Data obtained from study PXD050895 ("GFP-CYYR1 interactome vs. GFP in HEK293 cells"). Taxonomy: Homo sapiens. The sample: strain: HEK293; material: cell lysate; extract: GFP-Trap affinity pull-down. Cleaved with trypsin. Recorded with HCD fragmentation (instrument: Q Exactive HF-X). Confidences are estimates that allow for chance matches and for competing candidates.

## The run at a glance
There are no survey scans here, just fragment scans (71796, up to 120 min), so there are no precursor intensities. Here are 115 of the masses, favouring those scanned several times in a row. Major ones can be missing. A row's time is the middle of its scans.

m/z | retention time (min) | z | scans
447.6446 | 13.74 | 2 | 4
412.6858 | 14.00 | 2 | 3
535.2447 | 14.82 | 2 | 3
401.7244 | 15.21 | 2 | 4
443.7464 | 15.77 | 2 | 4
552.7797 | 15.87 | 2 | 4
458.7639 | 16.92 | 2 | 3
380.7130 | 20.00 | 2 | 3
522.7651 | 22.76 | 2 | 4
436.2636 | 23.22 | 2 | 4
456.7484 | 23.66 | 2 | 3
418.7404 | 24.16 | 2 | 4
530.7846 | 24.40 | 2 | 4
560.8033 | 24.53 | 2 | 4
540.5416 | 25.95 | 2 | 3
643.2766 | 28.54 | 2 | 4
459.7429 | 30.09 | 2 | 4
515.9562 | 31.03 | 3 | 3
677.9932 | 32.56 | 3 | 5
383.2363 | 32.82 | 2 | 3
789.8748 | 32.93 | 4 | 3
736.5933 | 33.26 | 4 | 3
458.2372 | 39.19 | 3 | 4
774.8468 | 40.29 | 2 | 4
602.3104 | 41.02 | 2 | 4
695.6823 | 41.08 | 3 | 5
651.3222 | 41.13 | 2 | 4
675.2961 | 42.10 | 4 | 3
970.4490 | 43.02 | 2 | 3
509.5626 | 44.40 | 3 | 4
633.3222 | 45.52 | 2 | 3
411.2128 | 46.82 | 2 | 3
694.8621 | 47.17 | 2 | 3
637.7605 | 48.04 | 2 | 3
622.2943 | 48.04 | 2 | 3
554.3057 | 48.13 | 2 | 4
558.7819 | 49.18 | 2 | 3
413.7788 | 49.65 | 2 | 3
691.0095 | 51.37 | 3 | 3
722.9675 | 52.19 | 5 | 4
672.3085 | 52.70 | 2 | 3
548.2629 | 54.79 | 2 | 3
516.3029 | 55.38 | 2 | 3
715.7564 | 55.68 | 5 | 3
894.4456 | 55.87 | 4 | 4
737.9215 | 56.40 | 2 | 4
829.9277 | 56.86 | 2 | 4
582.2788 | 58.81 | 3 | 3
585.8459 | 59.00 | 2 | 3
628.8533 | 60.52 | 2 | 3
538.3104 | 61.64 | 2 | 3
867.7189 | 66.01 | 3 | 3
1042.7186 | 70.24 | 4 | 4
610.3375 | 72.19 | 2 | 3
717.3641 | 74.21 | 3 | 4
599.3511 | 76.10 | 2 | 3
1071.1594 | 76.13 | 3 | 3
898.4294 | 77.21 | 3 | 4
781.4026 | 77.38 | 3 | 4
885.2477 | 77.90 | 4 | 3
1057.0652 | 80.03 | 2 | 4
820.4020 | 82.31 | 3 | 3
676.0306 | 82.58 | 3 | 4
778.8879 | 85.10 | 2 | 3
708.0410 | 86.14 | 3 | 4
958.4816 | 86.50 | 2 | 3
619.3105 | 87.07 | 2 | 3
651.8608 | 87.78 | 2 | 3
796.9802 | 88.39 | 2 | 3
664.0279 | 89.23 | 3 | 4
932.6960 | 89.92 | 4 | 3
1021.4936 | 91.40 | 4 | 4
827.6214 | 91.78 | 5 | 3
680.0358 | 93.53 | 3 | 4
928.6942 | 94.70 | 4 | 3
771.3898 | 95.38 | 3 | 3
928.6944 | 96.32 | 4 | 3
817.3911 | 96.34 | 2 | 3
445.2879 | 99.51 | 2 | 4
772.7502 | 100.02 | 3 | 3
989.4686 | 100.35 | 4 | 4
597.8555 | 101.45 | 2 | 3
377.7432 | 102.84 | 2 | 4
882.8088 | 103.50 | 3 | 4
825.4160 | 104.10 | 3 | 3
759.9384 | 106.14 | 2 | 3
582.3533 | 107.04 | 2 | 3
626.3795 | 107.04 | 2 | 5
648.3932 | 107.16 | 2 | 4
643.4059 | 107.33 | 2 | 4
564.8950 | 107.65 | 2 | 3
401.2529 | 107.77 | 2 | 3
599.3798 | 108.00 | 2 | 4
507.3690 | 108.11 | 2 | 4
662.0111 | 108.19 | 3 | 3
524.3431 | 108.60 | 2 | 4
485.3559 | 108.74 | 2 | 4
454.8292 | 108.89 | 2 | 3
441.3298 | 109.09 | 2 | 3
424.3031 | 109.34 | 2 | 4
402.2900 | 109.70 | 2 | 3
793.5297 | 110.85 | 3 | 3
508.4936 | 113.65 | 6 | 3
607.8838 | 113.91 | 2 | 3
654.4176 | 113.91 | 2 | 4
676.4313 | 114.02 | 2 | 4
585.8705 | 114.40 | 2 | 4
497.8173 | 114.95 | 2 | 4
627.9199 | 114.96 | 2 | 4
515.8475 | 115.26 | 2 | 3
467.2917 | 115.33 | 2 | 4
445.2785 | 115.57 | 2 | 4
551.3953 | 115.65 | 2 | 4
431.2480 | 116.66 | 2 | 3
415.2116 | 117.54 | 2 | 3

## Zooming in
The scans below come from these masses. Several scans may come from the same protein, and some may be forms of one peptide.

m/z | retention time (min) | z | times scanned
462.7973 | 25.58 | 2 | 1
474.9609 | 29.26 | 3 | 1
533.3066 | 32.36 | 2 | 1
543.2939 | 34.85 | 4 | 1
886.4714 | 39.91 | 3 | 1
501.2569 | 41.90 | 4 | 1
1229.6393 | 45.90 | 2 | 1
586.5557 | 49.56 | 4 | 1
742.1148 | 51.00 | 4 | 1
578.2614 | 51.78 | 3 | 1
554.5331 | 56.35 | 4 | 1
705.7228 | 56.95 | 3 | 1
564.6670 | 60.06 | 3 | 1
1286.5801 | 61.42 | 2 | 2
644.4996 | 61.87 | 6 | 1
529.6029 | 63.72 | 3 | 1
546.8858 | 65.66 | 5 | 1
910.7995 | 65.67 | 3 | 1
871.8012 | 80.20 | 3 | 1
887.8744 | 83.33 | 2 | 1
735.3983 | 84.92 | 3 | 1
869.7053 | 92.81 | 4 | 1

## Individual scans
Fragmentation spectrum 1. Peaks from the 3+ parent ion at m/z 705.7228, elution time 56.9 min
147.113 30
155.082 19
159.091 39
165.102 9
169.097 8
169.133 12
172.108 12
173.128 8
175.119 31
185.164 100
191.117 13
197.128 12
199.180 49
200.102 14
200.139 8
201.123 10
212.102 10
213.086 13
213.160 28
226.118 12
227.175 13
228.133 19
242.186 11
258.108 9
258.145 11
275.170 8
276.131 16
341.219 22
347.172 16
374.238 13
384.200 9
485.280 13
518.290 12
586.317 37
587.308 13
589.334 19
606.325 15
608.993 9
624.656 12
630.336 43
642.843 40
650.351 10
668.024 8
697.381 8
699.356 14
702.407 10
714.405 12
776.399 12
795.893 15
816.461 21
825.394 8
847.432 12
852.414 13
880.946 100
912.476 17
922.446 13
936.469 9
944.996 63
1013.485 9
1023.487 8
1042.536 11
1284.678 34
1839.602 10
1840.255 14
Top hit: LLKGIDRYNPENLATLER (confidence 99%)
From: Eukaryotic translation initiation factor 3 subunit K (EIF3K, Q9UBQ5)
Peak identities: 169.133 b3-H2O²⁺ | 175.119 y1 | 199.180 a2 | 227.175 b2 | 518.290 y4 | 589.334 y5 | 630.336 y16³⁺ | 650.351 b11²⁺ | 668.024 y17³⁺ | 702.407 y6 | 795.893 y13²⁺ | 816.461 y7 | 880.946 y15²⁺ | 936.469 y16-NH3²⁺ | 944.996 y16²⁺ | 1042.536 y9

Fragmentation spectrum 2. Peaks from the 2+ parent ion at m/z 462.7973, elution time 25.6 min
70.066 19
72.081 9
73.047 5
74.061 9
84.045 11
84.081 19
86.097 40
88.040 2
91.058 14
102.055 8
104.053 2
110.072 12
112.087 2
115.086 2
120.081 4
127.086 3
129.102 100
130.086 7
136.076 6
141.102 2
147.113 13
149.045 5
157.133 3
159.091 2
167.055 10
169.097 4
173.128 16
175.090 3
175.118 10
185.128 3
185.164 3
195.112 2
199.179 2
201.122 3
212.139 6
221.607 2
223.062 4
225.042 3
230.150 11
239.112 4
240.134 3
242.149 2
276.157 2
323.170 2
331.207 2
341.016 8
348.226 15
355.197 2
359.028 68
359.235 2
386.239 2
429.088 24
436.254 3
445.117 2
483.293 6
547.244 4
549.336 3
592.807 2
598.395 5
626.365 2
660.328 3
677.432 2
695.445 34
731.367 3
Top hit: TKPPQLLK (confidence 90%)
From: Midasin (MDN1, Q9NU22)
Peak identities: 70.066 imm. P | 74.061 a1 | 84.045 imm. Q-NH3 | 84.081 imm. K-NH3 | 86.097 imm. L/I | 129.102 y1-H2O | 130.086 y1-NH3 | 147.113 y1 | 212.139 b2-H2O | 230.150 b2 | 323.170 internal PPQ | 348.226 y6²⁺ | 436.254 internal PPQL | 549.336 internal PPQLL | 598.395 y5 | 695.445 y6
Probably mixed in: SRTDSLAATPPAAK (3+, m/z 462.58): 386.239 y4 | 483.293 y5 | 547.244 b5 | 660.328 b6 | 731.367 b7

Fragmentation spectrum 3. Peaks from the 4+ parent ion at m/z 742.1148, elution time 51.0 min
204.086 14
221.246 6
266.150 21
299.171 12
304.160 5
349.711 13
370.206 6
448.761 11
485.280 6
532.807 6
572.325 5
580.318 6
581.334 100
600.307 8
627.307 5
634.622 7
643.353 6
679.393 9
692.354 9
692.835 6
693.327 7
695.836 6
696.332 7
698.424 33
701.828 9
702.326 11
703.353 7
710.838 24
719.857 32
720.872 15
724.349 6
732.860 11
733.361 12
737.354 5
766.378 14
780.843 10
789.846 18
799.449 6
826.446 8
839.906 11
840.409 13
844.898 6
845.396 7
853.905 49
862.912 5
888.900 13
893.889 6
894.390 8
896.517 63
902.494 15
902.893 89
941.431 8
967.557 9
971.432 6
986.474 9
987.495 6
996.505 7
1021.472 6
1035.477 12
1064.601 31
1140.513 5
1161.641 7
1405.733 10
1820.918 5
Top hit: SATRPSPS[+79.9663]PERSSTGPEPPAPTPLLAER (confidence 60%); alternatively SATRPSPSPERSS[+79.9663]TGPEPPAPTPLLAER (confidence 15%); alternatively SATRPSPSPERSST[+79.9663]GPEPPAPTPLLAER (confidence 5%)
From: Serine/arginine repetitive matrix protein 2 (SRRM2, Q9UQ35), if the peptide is right
Peak identities under the best match: 266.150 internal PPA | 304.160 y2 | 349.711 y6²⁺ | 448.761 y8²⁺ | 532.807 y10²⁺ | 572.325 y11-H2O²⁺ | 581.334 y11²⁺ | 600.307 b6 | 634.622 b18³⁺ | 698.424 y6 | 766.378 b8-H3PO4 | 780.843 b15-H2O²⁺ | 789.846 b15²⁺ | 853.905 b17-H3PO4²⁺ | 893.889 b17-H2O²⁺ | 894.390 b17-NH3²⁺ | 896.517 y8 | 902.893 b17²⁺ | 967.557 y9 | 986.474 b20-H3PO4²⁺ | 1035.477 b20²⁺ | 1064.601 y10 | 1161.641 y11

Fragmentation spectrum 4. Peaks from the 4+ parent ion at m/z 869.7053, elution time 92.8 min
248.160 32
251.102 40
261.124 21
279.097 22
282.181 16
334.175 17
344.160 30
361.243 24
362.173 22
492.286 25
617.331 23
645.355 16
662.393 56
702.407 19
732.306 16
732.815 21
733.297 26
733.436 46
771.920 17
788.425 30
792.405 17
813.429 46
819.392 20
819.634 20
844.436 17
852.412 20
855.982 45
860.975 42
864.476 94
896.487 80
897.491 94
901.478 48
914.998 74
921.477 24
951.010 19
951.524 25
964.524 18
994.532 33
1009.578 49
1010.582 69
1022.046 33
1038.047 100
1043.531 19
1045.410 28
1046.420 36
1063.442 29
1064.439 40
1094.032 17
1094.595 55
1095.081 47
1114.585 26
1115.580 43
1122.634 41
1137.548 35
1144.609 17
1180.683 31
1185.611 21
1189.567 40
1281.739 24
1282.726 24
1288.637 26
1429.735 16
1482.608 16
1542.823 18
Top hit: LVEGLDQFTGEVISSVSELQSLKVEPSAEKEK (confidence 90%)
From: Midasin (MDN1, Q9NU22)
Peak identities: 788.425 y7 | 901.478 y16²⁺ | 951.010 y17²⁺ | 994.532 y18²⁺ | 1038.047 y19²⁺ | 1094.595 y20²⁺ | 1144.609 y10 | 1189.567 b11 | 1288.637 b12
Probably mixed in: TVDGM[+15.9949]QQEGTPYTGILYAGIMLTK (3+, m/z 868.43): 248.160 y2 | 361.243 y3 | 492.286 y4 | 662.393 y6 | 896.487 y8 | 1009.578 y9

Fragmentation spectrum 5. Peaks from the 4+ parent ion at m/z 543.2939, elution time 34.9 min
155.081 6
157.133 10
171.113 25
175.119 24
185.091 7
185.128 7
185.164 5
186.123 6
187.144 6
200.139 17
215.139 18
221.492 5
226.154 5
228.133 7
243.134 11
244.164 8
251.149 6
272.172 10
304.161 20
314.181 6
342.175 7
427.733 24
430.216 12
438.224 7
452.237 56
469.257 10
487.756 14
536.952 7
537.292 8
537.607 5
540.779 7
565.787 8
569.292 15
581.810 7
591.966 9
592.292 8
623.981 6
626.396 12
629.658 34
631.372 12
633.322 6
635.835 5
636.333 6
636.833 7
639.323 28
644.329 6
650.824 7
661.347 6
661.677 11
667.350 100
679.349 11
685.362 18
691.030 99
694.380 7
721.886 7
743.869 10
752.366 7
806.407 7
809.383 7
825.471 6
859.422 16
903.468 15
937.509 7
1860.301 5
Top hit: TLCALALDVTSVGPPVAACGRR (confidence 55%)
From: Magnesium transporter MRS2 homolog, mitochondrial (MRS2, Q9HD23), if the peptide is right
Peak identities: 175.119 y1 | 187.144 a2 | 215.139 b2 | 633.322 y6 | 635.835 y13²⁺ | 636.333 y13²⁺ isotope | 636.833 y13²⁺ 2nd isotope | 685.362 y14²⁺

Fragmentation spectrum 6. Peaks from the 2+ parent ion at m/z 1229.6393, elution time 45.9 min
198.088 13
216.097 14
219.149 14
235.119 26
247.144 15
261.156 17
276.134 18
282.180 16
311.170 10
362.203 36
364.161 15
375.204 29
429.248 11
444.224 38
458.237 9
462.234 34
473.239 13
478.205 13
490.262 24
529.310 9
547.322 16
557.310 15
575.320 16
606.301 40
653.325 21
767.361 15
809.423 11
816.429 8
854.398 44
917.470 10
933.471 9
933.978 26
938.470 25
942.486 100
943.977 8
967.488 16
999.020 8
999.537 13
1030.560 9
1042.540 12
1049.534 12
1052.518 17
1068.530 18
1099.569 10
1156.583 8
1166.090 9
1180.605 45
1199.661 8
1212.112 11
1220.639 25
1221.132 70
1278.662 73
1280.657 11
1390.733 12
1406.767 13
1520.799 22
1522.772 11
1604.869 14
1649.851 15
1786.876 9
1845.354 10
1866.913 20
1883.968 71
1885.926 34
Top hit: VFQSLPHENKPLTLSNYQTNK (confidence 99%)
From: Cystatin-B (CSTB, P04080)
Peak identities: 198.088 internal QS-H2O | 216.097 internal QS | 219.149 a2 | 235.119 internal PH | 247.144 b2 | 261.156 y2 | 276.134 internal FQ | 362.203 y3 | 364.161 internal PHE | 375.204 b3 | 444.224 b4-H2O | 462.234 b4 | 473.239 y4-NH3 | 478.205 internal PHEN | 490.262 y4 | 547.322 a5 | 557.310 b5-H2O | 575.320 b5 | 606.301 internal PHENK | 653.325 y5 | 767.361 y6 | 809.423 b7 | 816.429 y14-H2O²⁺ | 854.398 y7 | 933.471 y16-H2O²⁺ | 933.978 y16-NH3²⁺ | 938.470 b8 | 942.486 y16²⁺ | 967.488 y8 | 999.020 y17²⁺ | 1042.540 y18²⁺ | 1052.518 b9 | 1068.530 y9 | 1099.569 b19²⁺ | 1156.583 b20²⁺ | 1180.605 b10 | 1220.639 precursor-H2O²⁺ | 1221.132 precursor-NH3²⁺ | 1278.662 y11 | 1390.733 b12 | 1406.767 y12 | 1520.799 y13 | 1604.869 b14 | 1649.851 y14 | 1786.876 y15 | 1866.913 y16-NH3 | 1883.968 y16

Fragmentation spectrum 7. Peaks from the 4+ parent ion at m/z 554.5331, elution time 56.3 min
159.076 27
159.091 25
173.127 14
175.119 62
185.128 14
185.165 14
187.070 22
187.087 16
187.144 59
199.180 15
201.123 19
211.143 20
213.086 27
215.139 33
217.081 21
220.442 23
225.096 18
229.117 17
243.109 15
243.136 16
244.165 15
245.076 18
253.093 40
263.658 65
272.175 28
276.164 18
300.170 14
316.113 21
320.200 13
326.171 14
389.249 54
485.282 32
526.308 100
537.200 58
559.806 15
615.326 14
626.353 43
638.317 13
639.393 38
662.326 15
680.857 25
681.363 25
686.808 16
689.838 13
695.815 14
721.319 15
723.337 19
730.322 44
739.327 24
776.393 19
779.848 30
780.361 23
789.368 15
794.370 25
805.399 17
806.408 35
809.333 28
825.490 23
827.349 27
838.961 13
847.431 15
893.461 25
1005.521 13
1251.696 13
Top hit: HDEASSLSHPDLTSVIHLTR (confidence 99%)
From: Midasin (MDN1, Q9NU22)
Peak identities: 159.076 internal AS | 173.127 internal SL-CO | 175.119 y1 | 187.144 internal LT-CO | 201.123 internal SL | 213.086 internal PD | 215.139 internal LT | 217.081 internal DE-CO | 225.096 a2 | 229.117 internal DL | 245.076 internal DE | 253.093 b2 | 263.658 y4²⁺ | 276.164 y2 | 316.113 internal DEA | 320.200 y5²⁺ | 326.171 internal PDL | 389.249 y3 | 526.308 y4 | 626.353 y11²⁺ | 639.393 y5 | 686.808 b13-H2O²⁺ | 695.815 b13²⁺ | 730.322 b14-H2O²⁺ | 739.327 b14²⁺ | 779.848 b15-H2O²⁺ | 809.333 b8-H2O | 825.490 y7 | 827.349 b8 | 1251.696 y11

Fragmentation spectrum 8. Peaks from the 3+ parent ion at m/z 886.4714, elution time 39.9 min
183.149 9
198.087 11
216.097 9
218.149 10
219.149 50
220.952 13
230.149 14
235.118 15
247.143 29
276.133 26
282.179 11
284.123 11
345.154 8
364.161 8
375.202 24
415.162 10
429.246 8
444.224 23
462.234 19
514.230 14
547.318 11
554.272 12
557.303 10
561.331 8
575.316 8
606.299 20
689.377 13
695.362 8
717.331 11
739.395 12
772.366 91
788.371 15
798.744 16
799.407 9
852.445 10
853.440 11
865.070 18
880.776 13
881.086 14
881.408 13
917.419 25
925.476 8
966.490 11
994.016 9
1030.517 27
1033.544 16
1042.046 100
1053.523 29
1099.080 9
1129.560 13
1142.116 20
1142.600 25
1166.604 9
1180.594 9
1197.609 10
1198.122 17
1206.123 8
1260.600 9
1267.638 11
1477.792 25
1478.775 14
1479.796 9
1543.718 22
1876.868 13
Relative to scan 6, the neutral mass is about 199.13 Da heavier. The peaks in common include scan 6's b2, b3, b4, b5 and b10. Moved by the same mass: that scan's y3 to 561.331 (y5 here), y4 to 689.377 (y6 here), y5 to 852.445 (y7 here), y6 to 966.490 (y8 here), y7 to 1053.523 (y9 here).
Top hit: VFQSLPHENKPLTLSNYQTNKAK (confidence 99%)
From: Cystatin-B (CSTB, P04080)
Peak identities: 198.087 internal QS-H2O | 216.097 internal QS | 218.149 y2 | 219.149 a2 | 235.118 internal PH | 247.143 b2 | 276.133 internal FQ | 364.161 internal PHE | 375.202 b3 | 444.224 b4-H2O | 462.234 b4 | 547.318 a5 | 557.303 b5-H2O | 561.331 y5 | 575.316 b5 | 606.299 internal PHENK | 689.377 y6 | 739.395 y13²⁺ | 852.445 y7 | 853.440 y22³⁺ | 880.776 precursor-NH3³⁺ | 966.490 y8 | 1033.544 y18-NH3²⁺ | 1042.046 y18²⁺ | 1053.523 y9 | 1142.116 y20²⁺ | 1166.604 y10 | 1180.594 b10 | 1197.609 y21-NH3²⁺ | 1206.123 y21²⁺ | 1267.638 y11 | 1477.792 y13

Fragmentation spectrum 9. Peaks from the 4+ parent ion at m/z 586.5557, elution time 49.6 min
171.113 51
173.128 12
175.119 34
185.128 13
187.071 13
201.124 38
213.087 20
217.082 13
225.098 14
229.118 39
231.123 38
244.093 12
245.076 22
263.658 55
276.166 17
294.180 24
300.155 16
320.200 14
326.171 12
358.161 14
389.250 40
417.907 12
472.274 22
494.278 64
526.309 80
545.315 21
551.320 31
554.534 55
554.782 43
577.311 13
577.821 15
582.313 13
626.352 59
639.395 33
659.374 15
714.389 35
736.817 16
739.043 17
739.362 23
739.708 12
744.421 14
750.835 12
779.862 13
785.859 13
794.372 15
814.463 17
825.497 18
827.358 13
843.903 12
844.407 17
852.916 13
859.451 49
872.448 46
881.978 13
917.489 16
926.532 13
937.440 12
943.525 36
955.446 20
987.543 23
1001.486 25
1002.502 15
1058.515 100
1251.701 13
Relative to scan 7, the neutral mass is about 128.09 Da heavier. Shared peaks include scan 7's y3, y4, y4²⁺, y5, y5²⁺, y7, y11 and y11²⁺. Moved by the same mass: scan 7's b8 to 955.446 (b9 here).
Top hit: KHDEASSLSHPDLTSVIHLTR (confidence 99%)
From: Midasin (MDN1, Q9NU22)
Peak identities: 175.119 y1 | 263.658 y4²⁺ | 276.166 y2 | 320.200 y5²⁺ | 326.171 internal PDL | 389.250 y3 | 417.907 y11³⁺ | 526.309 y4 | 554.534 y20⁴⁺ | 554.782 y20⁴⁺ isotope | 577.821 y10²⁺ | 626.352 y11²⁺ | 639.395 y5 | 739.043 y20³⁺ | 794.372 b15-H2O²⁺ | 825.497 y7 | 843.903 b16-H2O²⁺ | 844.407 b16-NH3²⁺ | 852.916 b16²⁺ | 881.978 y16²⁺ | 917.489 y17²⁺ | 926.532 y8 | 937.440 b9-H2O | 955.446 b9 | 1251.701 y11

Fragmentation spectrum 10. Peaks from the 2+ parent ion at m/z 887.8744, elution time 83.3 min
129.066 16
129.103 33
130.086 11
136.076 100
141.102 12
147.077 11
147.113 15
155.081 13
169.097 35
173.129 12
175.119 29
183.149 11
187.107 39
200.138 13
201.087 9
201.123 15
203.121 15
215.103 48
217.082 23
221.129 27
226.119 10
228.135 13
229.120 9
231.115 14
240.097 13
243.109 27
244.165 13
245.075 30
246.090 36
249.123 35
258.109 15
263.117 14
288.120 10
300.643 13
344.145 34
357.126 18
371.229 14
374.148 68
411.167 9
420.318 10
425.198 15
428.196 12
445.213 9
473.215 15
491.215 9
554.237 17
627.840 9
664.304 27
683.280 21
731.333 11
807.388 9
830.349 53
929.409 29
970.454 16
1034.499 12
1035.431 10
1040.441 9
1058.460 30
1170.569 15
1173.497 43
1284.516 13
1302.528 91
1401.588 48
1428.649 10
Top hit: MNQVEDEVFEEFCR (confidence 99%)
From: Structural maintenance of chromosomes protein 1A (SMC1A, Q14683)
Peak identities: 175.119 y1 | 246.090 b2 | 344.145 internal VED | 357.126 b3-NH3 | 374.148 b3 | 425.198 y3 | 473.215 b4 | 491.215 internal DEVF | 554.237 y4 | 683.280 y5 | 830.349 y6 | 929.409 y7 | 1040.441 y8-H2O | 1058.460 y8 | 1284.516 y10-H2O | 1302.528 y10 | 1401.588 y11

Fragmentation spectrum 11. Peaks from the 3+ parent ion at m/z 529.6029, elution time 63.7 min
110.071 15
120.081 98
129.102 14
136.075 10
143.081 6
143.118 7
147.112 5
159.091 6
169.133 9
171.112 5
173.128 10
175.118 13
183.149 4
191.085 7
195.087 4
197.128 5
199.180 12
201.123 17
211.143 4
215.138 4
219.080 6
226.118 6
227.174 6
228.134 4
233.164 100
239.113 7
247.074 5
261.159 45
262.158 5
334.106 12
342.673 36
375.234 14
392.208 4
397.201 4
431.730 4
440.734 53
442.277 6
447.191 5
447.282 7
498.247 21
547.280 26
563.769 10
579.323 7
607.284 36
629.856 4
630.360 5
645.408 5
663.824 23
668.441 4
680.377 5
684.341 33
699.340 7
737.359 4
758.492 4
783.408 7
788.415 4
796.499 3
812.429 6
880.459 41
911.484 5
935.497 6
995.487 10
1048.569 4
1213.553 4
Top hit: LFLSMDPVHGDISR (confidence 99%)
From: Midasin (MDN1, Q9NU22)
Peak identities: 110.071 imm. H | 120.081 imm. F | 169.133 internal PV-CO | 173.128 internal LS-CO | 175.118 y1 | 191.085 internal SM-CO | 195.087 internal HG | 197.128 internal PV | 201.123 internal LS | 219.080 internal SM | 233.164 a2 | 247.074 internal MD | 261.159 b2 | 334.106 internal SMD | 342.673 y6²⁺ | 375.234 y3 | 392.208 y7²⁺ | 431.730 y8-H2O²⁺ | 440.734 y8²⁺ | 447.191 internal LSMD | 498.247 y9²⁺ | 547.280 y5 | 563.769 y10²⁺ | 607.284 y11²⁺ | 663.824 y12²⁺ | 684.341 y6 | 737.359 y13²⁺ | 783.408 y7 | 880.459 y8 | 995.487 y9 | 1213.553 y11

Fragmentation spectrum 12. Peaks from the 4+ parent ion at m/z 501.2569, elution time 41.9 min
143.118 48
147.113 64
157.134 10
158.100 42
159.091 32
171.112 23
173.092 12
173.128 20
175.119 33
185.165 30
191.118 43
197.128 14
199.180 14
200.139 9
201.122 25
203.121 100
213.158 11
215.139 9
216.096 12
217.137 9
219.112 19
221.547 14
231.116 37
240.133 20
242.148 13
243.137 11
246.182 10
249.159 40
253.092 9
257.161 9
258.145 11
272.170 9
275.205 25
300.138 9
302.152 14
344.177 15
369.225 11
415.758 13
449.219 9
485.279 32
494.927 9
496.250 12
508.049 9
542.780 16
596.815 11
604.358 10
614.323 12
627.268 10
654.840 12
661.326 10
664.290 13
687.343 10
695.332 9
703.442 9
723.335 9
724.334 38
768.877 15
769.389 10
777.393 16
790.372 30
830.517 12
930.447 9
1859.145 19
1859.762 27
Top hit: MVAFNNQIDHEVTVEKK (confidence 99%)
From: Midasin (MDN1, Q9NU22)
Peak identities: 147.113 y1 | 203.121 a2 | 231.116 b2 | 275.205 y2 | 302.152 b3 | 449.219 b4 | 485.279 y8²⁺ | 542.780 y9²⁺ | 604.358 y5 | 654.840 y11-NH3²⁺ | 703.442 y6 | 768.877 y13-NH3²⁺ | 777.393 y13²⁺

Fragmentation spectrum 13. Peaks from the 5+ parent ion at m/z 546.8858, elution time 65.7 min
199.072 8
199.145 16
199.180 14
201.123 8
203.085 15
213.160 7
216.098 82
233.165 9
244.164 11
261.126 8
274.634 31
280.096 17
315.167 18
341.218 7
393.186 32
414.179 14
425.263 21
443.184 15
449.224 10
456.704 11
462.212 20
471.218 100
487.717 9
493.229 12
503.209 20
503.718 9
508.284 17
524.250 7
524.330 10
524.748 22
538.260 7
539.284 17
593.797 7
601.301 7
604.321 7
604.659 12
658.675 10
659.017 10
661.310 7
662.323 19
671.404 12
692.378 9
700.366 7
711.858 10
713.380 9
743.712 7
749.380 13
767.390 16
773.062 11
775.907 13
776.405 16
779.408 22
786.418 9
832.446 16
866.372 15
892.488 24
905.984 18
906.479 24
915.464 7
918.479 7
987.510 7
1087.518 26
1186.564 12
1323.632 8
Top hit: SQVVAGTNYFIKVHVGDEDFVHLR (confidence 99%)
From: Cystatin-B (CSTB, P04080)
Peak identities: 199.072 b2-NH3 | 216.098 b2 | 315.167 b3 | 425.263 y3 | 449.224 y7-H2O²⁺ | 524.330 y4 | 593.797 y10²⁺ | 604.321 y15³⁺ | 604.659 y15³⁺ isotope | 658.675 y16³⁺ | 662.323 y11²⁺ | 671.404 y5 | 711.858 y12²⁺ | 749.380 y19³⁺ | 767.390 y13-NH3²⁺ | 773.062 y20³⁺ | 775.907 y13²⁺ | 776.405 y13²⁺ isotope | 786.418 y6 | 832.446 y14²⁺ | 905.984 y15²⁺ | 906.479 y15²⁺ isotope | 915.464 y7 | 987.510 y16²⁺ | 1087.518 y9 | 1186.564 y10 | 1323.632 y11

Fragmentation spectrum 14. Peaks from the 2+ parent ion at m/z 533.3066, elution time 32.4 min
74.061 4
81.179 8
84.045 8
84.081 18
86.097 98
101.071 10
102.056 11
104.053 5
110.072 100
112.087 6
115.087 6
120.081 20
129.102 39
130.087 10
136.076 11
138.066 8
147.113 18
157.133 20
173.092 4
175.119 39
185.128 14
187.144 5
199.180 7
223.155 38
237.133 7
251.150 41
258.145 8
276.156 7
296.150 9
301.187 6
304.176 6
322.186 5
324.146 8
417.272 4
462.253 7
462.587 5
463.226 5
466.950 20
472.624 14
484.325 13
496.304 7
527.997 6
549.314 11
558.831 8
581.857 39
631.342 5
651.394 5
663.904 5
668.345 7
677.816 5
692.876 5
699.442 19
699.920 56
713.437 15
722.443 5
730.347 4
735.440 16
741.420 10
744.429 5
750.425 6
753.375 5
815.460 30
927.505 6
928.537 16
Top hit: HLALNLQEK (confidence 99%)
From: Structural maintenance of chromosomes protein 1A (SMC1A, Q14683)
Peak identities: 84.045 imm. E-H2O | 84.081 imm. K-NH3 | 86.097 imm. L/I | 101.071 imm. Q | 102.056 imm. E | 110.072 imm. H | 129.102 y1-H2O | 130.087 y1-NH3 | 147.113 y1 | 157.133 internal LA-CO | 185.128 internal LA | 223.155 a2 | 251.150 b2 | 258.145 y2-H2O | 276.156 y2 | 304.176 b3-H2O | 322.186 b3 | 549.314 b5 | 631.342 y5 | 744.429 y6 | 815.460 y7 | 928.537 y8

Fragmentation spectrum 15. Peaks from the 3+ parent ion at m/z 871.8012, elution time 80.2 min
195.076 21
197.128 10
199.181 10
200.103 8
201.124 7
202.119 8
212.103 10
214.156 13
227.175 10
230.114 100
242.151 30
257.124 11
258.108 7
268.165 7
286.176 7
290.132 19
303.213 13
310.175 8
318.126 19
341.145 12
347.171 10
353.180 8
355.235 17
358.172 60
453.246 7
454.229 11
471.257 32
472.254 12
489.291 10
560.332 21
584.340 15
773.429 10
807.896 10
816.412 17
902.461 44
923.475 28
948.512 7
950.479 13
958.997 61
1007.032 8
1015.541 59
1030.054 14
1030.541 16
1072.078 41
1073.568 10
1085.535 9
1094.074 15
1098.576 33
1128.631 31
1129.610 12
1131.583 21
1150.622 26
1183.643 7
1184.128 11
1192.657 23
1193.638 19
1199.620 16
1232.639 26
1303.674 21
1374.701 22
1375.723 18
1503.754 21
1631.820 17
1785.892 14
Top hit: TQQLLLATLQEAATTQENVAWRK (confidence 99%)
From: Ubiquinol-cytochrome-c reductase complex assembly factor 3 (UQCC3, Q6UW78)
Peak identities: 199.181 internal LL-CO | 202.119 a2 | 212.103 b2-H2O | 214.156 internal QL-CO | 227.175 internal LL | 230.114 b2 | 242.151 internal QL | 257.124 internal QQ | 258.108 internal QE | 268.165 internal LAT-H2O | 286.176 internal LAT | 303.213 y2 | 341.145 b3-NH3 | 355.235 internal QLL | 358.172 b3 | 453.246 b4-H2O | 454.229 b4-NH3 | 471.257 b4 | 489.291 y3 | 560.332 y4 | 584.340 b5 | 807.896 y14-NH3²⁺ | 816.412 y14²⁺ | 923.475 y16²⁺ | 950.479 y17-NH3²⁺ | 958.997 y17²⁺ | 1007.032 y18-NH3²⁺ | 1015.541 y18²⁺ | 1030.541 y8 | 1072.078 y19²⁺ | 1128.631 y20²⁺ | 1131.583 y9 | 1183.643 y21-H2O²⁺ | 1184.128 y21-NH3²⁺ | 1192.657 y21²⁺ | 1232.639 y10 | 1303.674 y11 | 1374.701 y12 | 1503.754 y13 | 1631.820 y14

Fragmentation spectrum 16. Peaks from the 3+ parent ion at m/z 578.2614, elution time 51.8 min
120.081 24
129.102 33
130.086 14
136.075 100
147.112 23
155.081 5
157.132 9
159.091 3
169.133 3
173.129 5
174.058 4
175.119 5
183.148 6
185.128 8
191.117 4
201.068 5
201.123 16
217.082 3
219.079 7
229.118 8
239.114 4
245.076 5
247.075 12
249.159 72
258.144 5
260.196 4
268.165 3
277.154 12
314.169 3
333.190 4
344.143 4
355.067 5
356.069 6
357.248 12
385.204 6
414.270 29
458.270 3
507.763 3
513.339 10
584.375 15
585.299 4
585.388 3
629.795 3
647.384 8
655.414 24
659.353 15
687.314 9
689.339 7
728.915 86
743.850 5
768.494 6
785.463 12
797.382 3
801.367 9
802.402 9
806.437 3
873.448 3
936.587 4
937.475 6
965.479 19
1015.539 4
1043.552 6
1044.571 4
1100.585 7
Top hit: MDLDEDTAEKFYQK (confidence 99%)
From: 3-keto-steroid reductase/17-beta-hydroxysteroid dehydrogenase 7 (HSD17B7, P56937)
Peak identities: 120.081 imm. F | 129.102 y1-H2O | 130.086 y1-NH3 | 136.075 imm. Y | 147.112 y1 | 219.079 a2 | 247.075 b2 | 258.144 y2-NH3 | 344.143 internal DLD | 507.763 y8²⁺ | 585.299 y4 | 629.795 y10²⁺ | 687.314 y11²⁺ | 743.850 y12²⁺ | 801.367 y13²⁺
Probably mixed in: YIYNRSPAIAAVGPIK (3+, m/z 578.33): 260.196 y2 | 277.154 b2 | 357.248 y3 | 414.270 y4 | 513.339 y5 | 584.375 y6 | 655.414 y7 | 768.494 y8 | 936.587 y10 | 965.479 b8

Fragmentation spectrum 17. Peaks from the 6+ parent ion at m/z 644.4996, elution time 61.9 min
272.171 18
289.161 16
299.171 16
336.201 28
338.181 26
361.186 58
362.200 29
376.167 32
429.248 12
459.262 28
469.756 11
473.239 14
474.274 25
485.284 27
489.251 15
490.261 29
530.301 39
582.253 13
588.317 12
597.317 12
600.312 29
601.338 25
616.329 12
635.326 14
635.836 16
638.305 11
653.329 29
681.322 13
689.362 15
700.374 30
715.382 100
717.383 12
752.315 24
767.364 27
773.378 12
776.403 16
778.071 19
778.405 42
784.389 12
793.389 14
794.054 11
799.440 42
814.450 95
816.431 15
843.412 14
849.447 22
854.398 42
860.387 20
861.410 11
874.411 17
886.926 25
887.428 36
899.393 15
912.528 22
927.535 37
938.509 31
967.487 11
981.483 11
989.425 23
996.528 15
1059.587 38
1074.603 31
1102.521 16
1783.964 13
Against scan 6, this peptide measures about 1403.69 Da heavier. The peaks in common include scan 6's y3, y4, y5, y6, y7 and y8.
Top hit: VHVGDEDFVHLRVFQSLPHENKPLTLSNYQTNK (confidence 90%)
From: Cystatin-B (CSTB, P04080)
Peak identities: 336.201 b3 | 362.200 y3 | 473.239 y4-NH3 | 490.261 y4 | 635.326 y5-H2O | 653.329 y5 | 752.315 b7 | 767.364 y6 | 816.431 y14-H2O²⁺ | 854.398 y7 | 899.393 b8 | 967.487 y8 | 981.483 b17-NH3²⁺
Probably mixed in: PMFIVNTNVPR (2+, m/z 644.35): 272.171 y2 | 376.167 b3 | 485.284 y4 | 489.251 b4 | 588.317 b5 | 700.374 y6 | 799.440 y7 | 912.528 y8 | 1059.587 y9

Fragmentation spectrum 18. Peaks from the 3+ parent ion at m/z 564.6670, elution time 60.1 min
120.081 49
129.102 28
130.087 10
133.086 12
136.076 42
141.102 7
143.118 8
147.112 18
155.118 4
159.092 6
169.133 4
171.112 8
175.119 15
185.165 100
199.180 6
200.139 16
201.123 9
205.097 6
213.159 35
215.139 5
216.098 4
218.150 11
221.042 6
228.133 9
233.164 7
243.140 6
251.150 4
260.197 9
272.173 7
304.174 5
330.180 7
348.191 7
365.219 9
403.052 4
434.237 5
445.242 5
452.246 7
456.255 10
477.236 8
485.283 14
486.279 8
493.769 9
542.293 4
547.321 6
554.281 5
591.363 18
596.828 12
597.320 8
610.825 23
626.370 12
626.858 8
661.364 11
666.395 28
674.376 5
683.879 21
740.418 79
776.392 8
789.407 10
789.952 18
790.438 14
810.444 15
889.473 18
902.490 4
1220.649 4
Top hit: LVIDVIRYEPPHIK (confidence 99%)
From: Structural maintenance of chromosomes protein 1A (SMC1A, Q14683)
Peak identities: 129.102 y1-H2O | 130.087 y1-NH3 | 136.076 imm. Y | 147.112 y1 | 185.165 a2 | 213.159 b2 | 251.150 internal HI | 260.197 y2 | 456.255 y11³⁺ | 591.363 y5 | 683.879 y11²⁺ | 740.418 y12²⁺ | 789.952 y13²⁺

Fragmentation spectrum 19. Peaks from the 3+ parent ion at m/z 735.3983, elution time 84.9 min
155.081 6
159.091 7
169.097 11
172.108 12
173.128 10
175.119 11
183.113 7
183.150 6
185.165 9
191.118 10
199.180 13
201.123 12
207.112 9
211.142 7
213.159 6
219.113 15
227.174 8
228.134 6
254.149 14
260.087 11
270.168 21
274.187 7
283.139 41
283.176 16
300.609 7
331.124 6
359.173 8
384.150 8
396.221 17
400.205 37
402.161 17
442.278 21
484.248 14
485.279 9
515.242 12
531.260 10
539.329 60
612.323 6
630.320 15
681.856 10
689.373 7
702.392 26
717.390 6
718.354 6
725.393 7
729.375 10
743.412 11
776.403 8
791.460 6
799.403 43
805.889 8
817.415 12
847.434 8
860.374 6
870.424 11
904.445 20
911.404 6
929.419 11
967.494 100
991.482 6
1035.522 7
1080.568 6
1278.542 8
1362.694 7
Top hit: VTAVCGVVLPGQLPAPGELGGNR (confidence 90%)
From: Midasin (MDN1, Q9NU22)
Peak identities: 173.128 a2 | 175.119 y1 | 183.113 b2-H2O | 201.123 b2 | 228.134 internal LGG | 254.149 b3-H2O | 283.139 internal PGQ | 359.173 internal VCGV | 396.221 internal LPGQ | 400.205 y8²⁺ | 484.248 y10²⁺ | 531.260 b6 | 612.323 b7-H2O | 630.320 b7 | 681.856 y14²⁺ | 799.403 y8 | 967.494 y10 | 1080.568 y11 | 1362.694 y14
Probably mixed in: SGDAAIVDMVPGKPMCVESFSDYPPLGR (4+, m/z 735.35): 260.087 b3 | 331.124 b4 | 402.161 b5 | 442.278 y4 | 515.242 b6 | 539.329 y5 | 702.392 y6 | 817.415 y7 | 860.374 b9 | 904.445 y8

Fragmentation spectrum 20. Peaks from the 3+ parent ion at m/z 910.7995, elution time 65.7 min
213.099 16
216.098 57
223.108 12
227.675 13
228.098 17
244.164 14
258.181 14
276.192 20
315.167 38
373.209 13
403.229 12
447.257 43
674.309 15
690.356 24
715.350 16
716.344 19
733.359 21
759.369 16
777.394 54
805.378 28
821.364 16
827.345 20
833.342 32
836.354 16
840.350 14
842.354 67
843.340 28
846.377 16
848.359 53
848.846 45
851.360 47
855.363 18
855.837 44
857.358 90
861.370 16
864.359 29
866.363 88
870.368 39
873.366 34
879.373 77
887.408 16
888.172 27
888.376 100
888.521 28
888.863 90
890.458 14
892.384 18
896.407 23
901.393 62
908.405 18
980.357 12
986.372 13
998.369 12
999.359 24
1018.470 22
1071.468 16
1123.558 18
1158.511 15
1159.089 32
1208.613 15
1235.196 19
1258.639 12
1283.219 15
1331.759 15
Top hit: SQVVAGTNYFIKVHVGDEDFVHLR (confidence 60%)
From: Cystatin-B (CSTB, P04080), if the peptide is right
Peak identities: 216.098 b2 | 315.167 b3 | 1123.558 y19²⁺ | 1159.089 y20²⁺ | 1208.613 y21²⁺

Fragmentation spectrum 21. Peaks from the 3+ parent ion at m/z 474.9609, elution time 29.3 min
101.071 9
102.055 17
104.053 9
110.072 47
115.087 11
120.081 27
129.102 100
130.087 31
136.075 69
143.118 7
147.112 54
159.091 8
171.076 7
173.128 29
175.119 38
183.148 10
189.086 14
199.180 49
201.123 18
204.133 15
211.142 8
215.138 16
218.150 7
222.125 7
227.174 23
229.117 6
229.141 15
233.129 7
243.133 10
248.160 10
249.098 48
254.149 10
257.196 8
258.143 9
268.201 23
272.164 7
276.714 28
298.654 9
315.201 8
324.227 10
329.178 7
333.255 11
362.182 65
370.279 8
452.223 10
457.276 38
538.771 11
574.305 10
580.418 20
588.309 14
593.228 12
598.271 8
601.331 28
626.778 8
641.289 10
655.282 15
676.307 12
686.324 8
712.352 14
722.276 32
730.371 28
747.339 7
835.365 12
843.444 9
Top hit: KKPILLEGSPGVGK (confidence 99%)
From: Midasin (MDN1, Q9NU22)
Peak identities: 102.055 imm. E | 129.102 b2²⁺ | 130.087 y1-NH3 | 147.112 y1 | 204.133 y2 | 229.141 y5²⁺ | 254.149 internal PGV | 257.196 b2 | 324.227 internal PIL | 457.276 y5 | 580.418 b5 | 601.331 y7 | 712.352 y8-H2O | 730.371 y8 | 843.444 y9

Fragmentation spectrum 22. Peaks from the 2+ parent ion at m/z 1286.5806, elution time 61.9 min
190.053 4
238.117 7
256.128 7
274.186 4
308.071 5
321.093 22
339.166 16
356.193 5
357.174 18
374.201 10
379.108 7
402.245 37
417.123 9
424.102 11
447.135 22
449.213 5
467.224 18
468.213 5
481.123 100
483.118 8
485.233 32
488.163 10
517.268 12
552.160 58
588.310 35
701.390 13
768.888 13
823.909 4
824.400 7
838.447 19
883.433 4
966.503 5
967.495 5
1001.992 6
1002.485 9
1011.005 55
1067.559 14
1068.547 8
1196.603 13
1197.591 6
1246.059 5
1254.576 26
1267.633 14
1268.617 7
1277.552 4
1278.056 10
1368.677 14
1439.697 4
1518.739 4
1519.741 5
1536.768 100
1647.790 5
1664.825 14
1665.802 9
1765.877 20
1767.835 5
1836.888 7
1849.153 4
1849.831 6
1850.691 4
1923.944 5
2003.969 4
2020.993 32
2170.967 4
Top hit: [+42.0106]-M[+15.9949]MCGAPSATQPATAETQHIADQVR (confidence 70%); alternatively [+42.0106]-MM[+15.9949]CGAPSATQPATAETQHIADQVR (confidence 25%)
From: Cystatin-B (CSTB, P04080)
Peak identities under the best match: 190.053 b1 | 238.117 internal APS-H2O | 256.128 internal APS | 274.186 y2 | 321.093 b2 | 357.174 internal PSAT | 402.245 y3 | 417.123 b4-CH4SO | 424.102 b3 | 481.123 b4 | 485.233 internal PSATQ | 488.163 b5-CH4SO | 517.268 y4 | 552.160 b5 | 588.310 y5 | 701.390 y6 | 768.888 y14²⁺ | 823.909 y15-H2O²⁺ | 824.400 y15-NH3²⁺ | 838.447 y7 | 883.433 y16²⁺ | 966.503 y8 | 1001.992 y19-H2O²⁺ | 1002.485 y19-NH3²⁺ | 1011.005 y19²⁺ | 1067.559 y9 | 1196.603 y10 | 1254.576 precursor-CH4SO²⁺ | 1267.633 y11 | 1278.056 precursor-NH3²⁺ | 1368.677 y12 | 1519.741 y14-NH3 | 1536.768 y14 | 1647.790 y15-NH3 | 1664.825 y15 | 1765.877 y16 | 1923.944 y18 | 2003.969 y19-NH3 | 2020.993 y19

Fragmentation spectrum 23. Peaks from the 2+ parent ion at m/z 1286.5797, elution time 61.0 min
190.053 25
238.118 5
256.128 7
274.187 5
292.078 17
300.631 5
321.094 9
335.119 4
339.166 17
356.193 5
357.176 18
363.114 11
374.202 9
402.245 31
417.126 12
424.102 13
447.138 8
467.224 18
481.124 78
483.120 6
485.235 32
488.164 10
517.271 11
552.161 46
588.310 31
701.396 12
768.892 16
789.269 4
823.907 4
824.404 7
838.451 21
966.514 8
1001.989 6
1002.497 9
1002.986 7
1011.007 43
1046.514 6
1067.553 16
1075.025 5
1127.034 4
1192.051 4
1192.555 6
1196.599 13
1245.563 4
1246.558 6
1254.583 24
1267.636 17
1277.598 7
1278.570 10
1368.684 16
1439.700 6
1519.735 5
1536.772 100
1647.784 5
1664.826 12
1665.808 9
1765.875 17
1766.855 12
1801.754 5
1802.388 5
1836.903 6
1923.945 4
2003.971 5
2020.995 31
Top hit: [+42.0106]-M[+15.9949]MCGAPSATQPATAETQHIADQVR (confidence 95%)
From: Cystatin-B (CSTB, P04080)
Peak identities: 190.053 b1 | 238.118 internal APS-H2O | 256.128 internal APS | 274.187 y2 | 292.078 internal MCG | 321.094 b2 | 357.176 internal PSAT | 363.114 internal MCGA | 402.245 y3 | 417.126 b4-CH4SO | 424.102 b3 | 481.124 b4 | 485.235 internal PSATQ | 488.164 b5-CH4SO | 517.271 y4 | 552.161 b5 | 588.310 y5 | 701.396 y6 | 768.892 y14²⁺ | 789.269 b8-H2O | 823.907 y15-H2O²⁺ | 824.404 y15-NH3²⁺ | 838.451 y7 | 966.514 y8 | 1001.989 y19-H2O²⁺ | 1002.497 y19-NH3²⁺ | 1011.007 y19²⁺ | 1046.514 y20²⁺ | 1067.553 y9 | 1075.025 y21²⁺ | 1192.051 y23²⁺ | 1192.555 y23²⁺ isotope | 1196.599 y10 | 1254.583 precursor-CH4SO²⁺ | 1267.636 y11 | 1368.684 y12 | 1519.735 y14-NH3 | 1536.772 y14 | 1647.784 y15-NH3 | 1664.826 y15 | 1765.875 y16 | 1836.903 y17 | 1923.945 y18 | 2003.971 y19-NH3 | 2020.995 y19

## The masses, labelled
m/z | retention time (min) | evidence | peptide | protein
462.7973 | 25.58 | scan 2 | TKPPQLLK | MDN1
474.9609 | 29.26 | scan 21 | KKPILLEGSPGVGK | MDN1
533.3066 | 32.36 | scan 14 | HLALNLQEK | SMC1A
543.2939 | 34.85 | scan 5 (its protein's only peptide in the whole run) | TLCALALDVTSVGPPVAACGRR (uncertain) | MRS2, if the peptide is right (rests on one peptide)
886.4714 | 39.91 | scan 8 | VFQSLPHENKPLTLSNYQTNKAK | CSTB
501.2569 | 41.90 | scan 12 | MVAFNNQIDHEVTVEKK | MDN1
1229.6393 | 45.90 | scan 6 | VFQSLPHENKPLTLSNYQTNK | CSTB
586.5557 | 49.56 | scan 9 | KHDEASSLSHPDLTSVIHLTR | MDN1
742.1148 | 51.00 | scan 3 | SATRPSPS[+79.9663]PERSSTGPEPPAPTPLLAER (uncertain) | SRRM2, if the peptide is right
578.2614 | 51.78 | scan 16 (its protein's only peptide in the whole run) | MDLDEDTAEKFYQK | HSD17B7 (rests on one peptide)
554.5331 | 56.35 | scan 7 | HDEASSLSHPDLTSVIHLTR | MDN1
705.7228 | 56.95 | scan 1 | LLKGIDRYNPENLATLER | EIF3K
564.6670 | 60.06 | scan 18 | LVIDVIRYEPPHIK | SMC1A
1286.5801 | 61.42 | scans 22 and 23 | [+42.0106]-M[+15.9949]MCGAPSATQPATAETQHIADQVR | CSTB
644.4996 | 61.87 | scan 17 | VHVGDEDFVHLRVFQSLPHENKPLTLSNYQTNK | CSTB
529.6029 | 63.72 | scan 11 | LFLSMDPVHGDISR | MDN1
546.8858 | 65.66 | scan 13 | SQVVAGTNYFIKVHVGDEDFVHLR | CSTB
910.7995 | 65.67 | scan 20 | SQVVAGTNYFIKVHVGDEDFVHLR (uncertain) | CSTB, if the peptide is right
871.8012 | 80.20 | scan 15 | TQQLLLATLQEAATTQENVAWRK | UQCC3
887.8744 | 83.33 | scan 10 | MNQVEDEVFEEFCR | SMC1A
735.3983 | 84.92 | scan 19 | VTAVCGVVLPGQLPAPGELGGNR | MDN1
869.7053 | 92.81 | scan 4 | LVEGLDQFTGEVISSVSELQSLKVEPSAEKEK | MDN1

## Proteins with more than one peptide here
- Scans 2, 4, 7, 9, 11, 12, 19 and 21: 8 peptides of Midasin (MDN1, Q9NU22). These scans cover residues 267-289, 349-356, 1746-1759, 1920-1936, 2288-2301, 2906-2926 and 4080-4111 of its 5596 residues.
- Scans 6, 8, 13, 17, 22 and 23: 5 peptides of Cystatin-B (CSTB, P04080). These scans cover residues 1-24 and 45-91 of its 98 residues. Scan 20 may belong here too.
- Scans 10, 14 and 18: 3 peptides of Structural maintenance of chromosomes protein 1A (SMC1A, Q14683). These scans cover residues 593-606, 726-734 and 769-782 of its 1233 residues.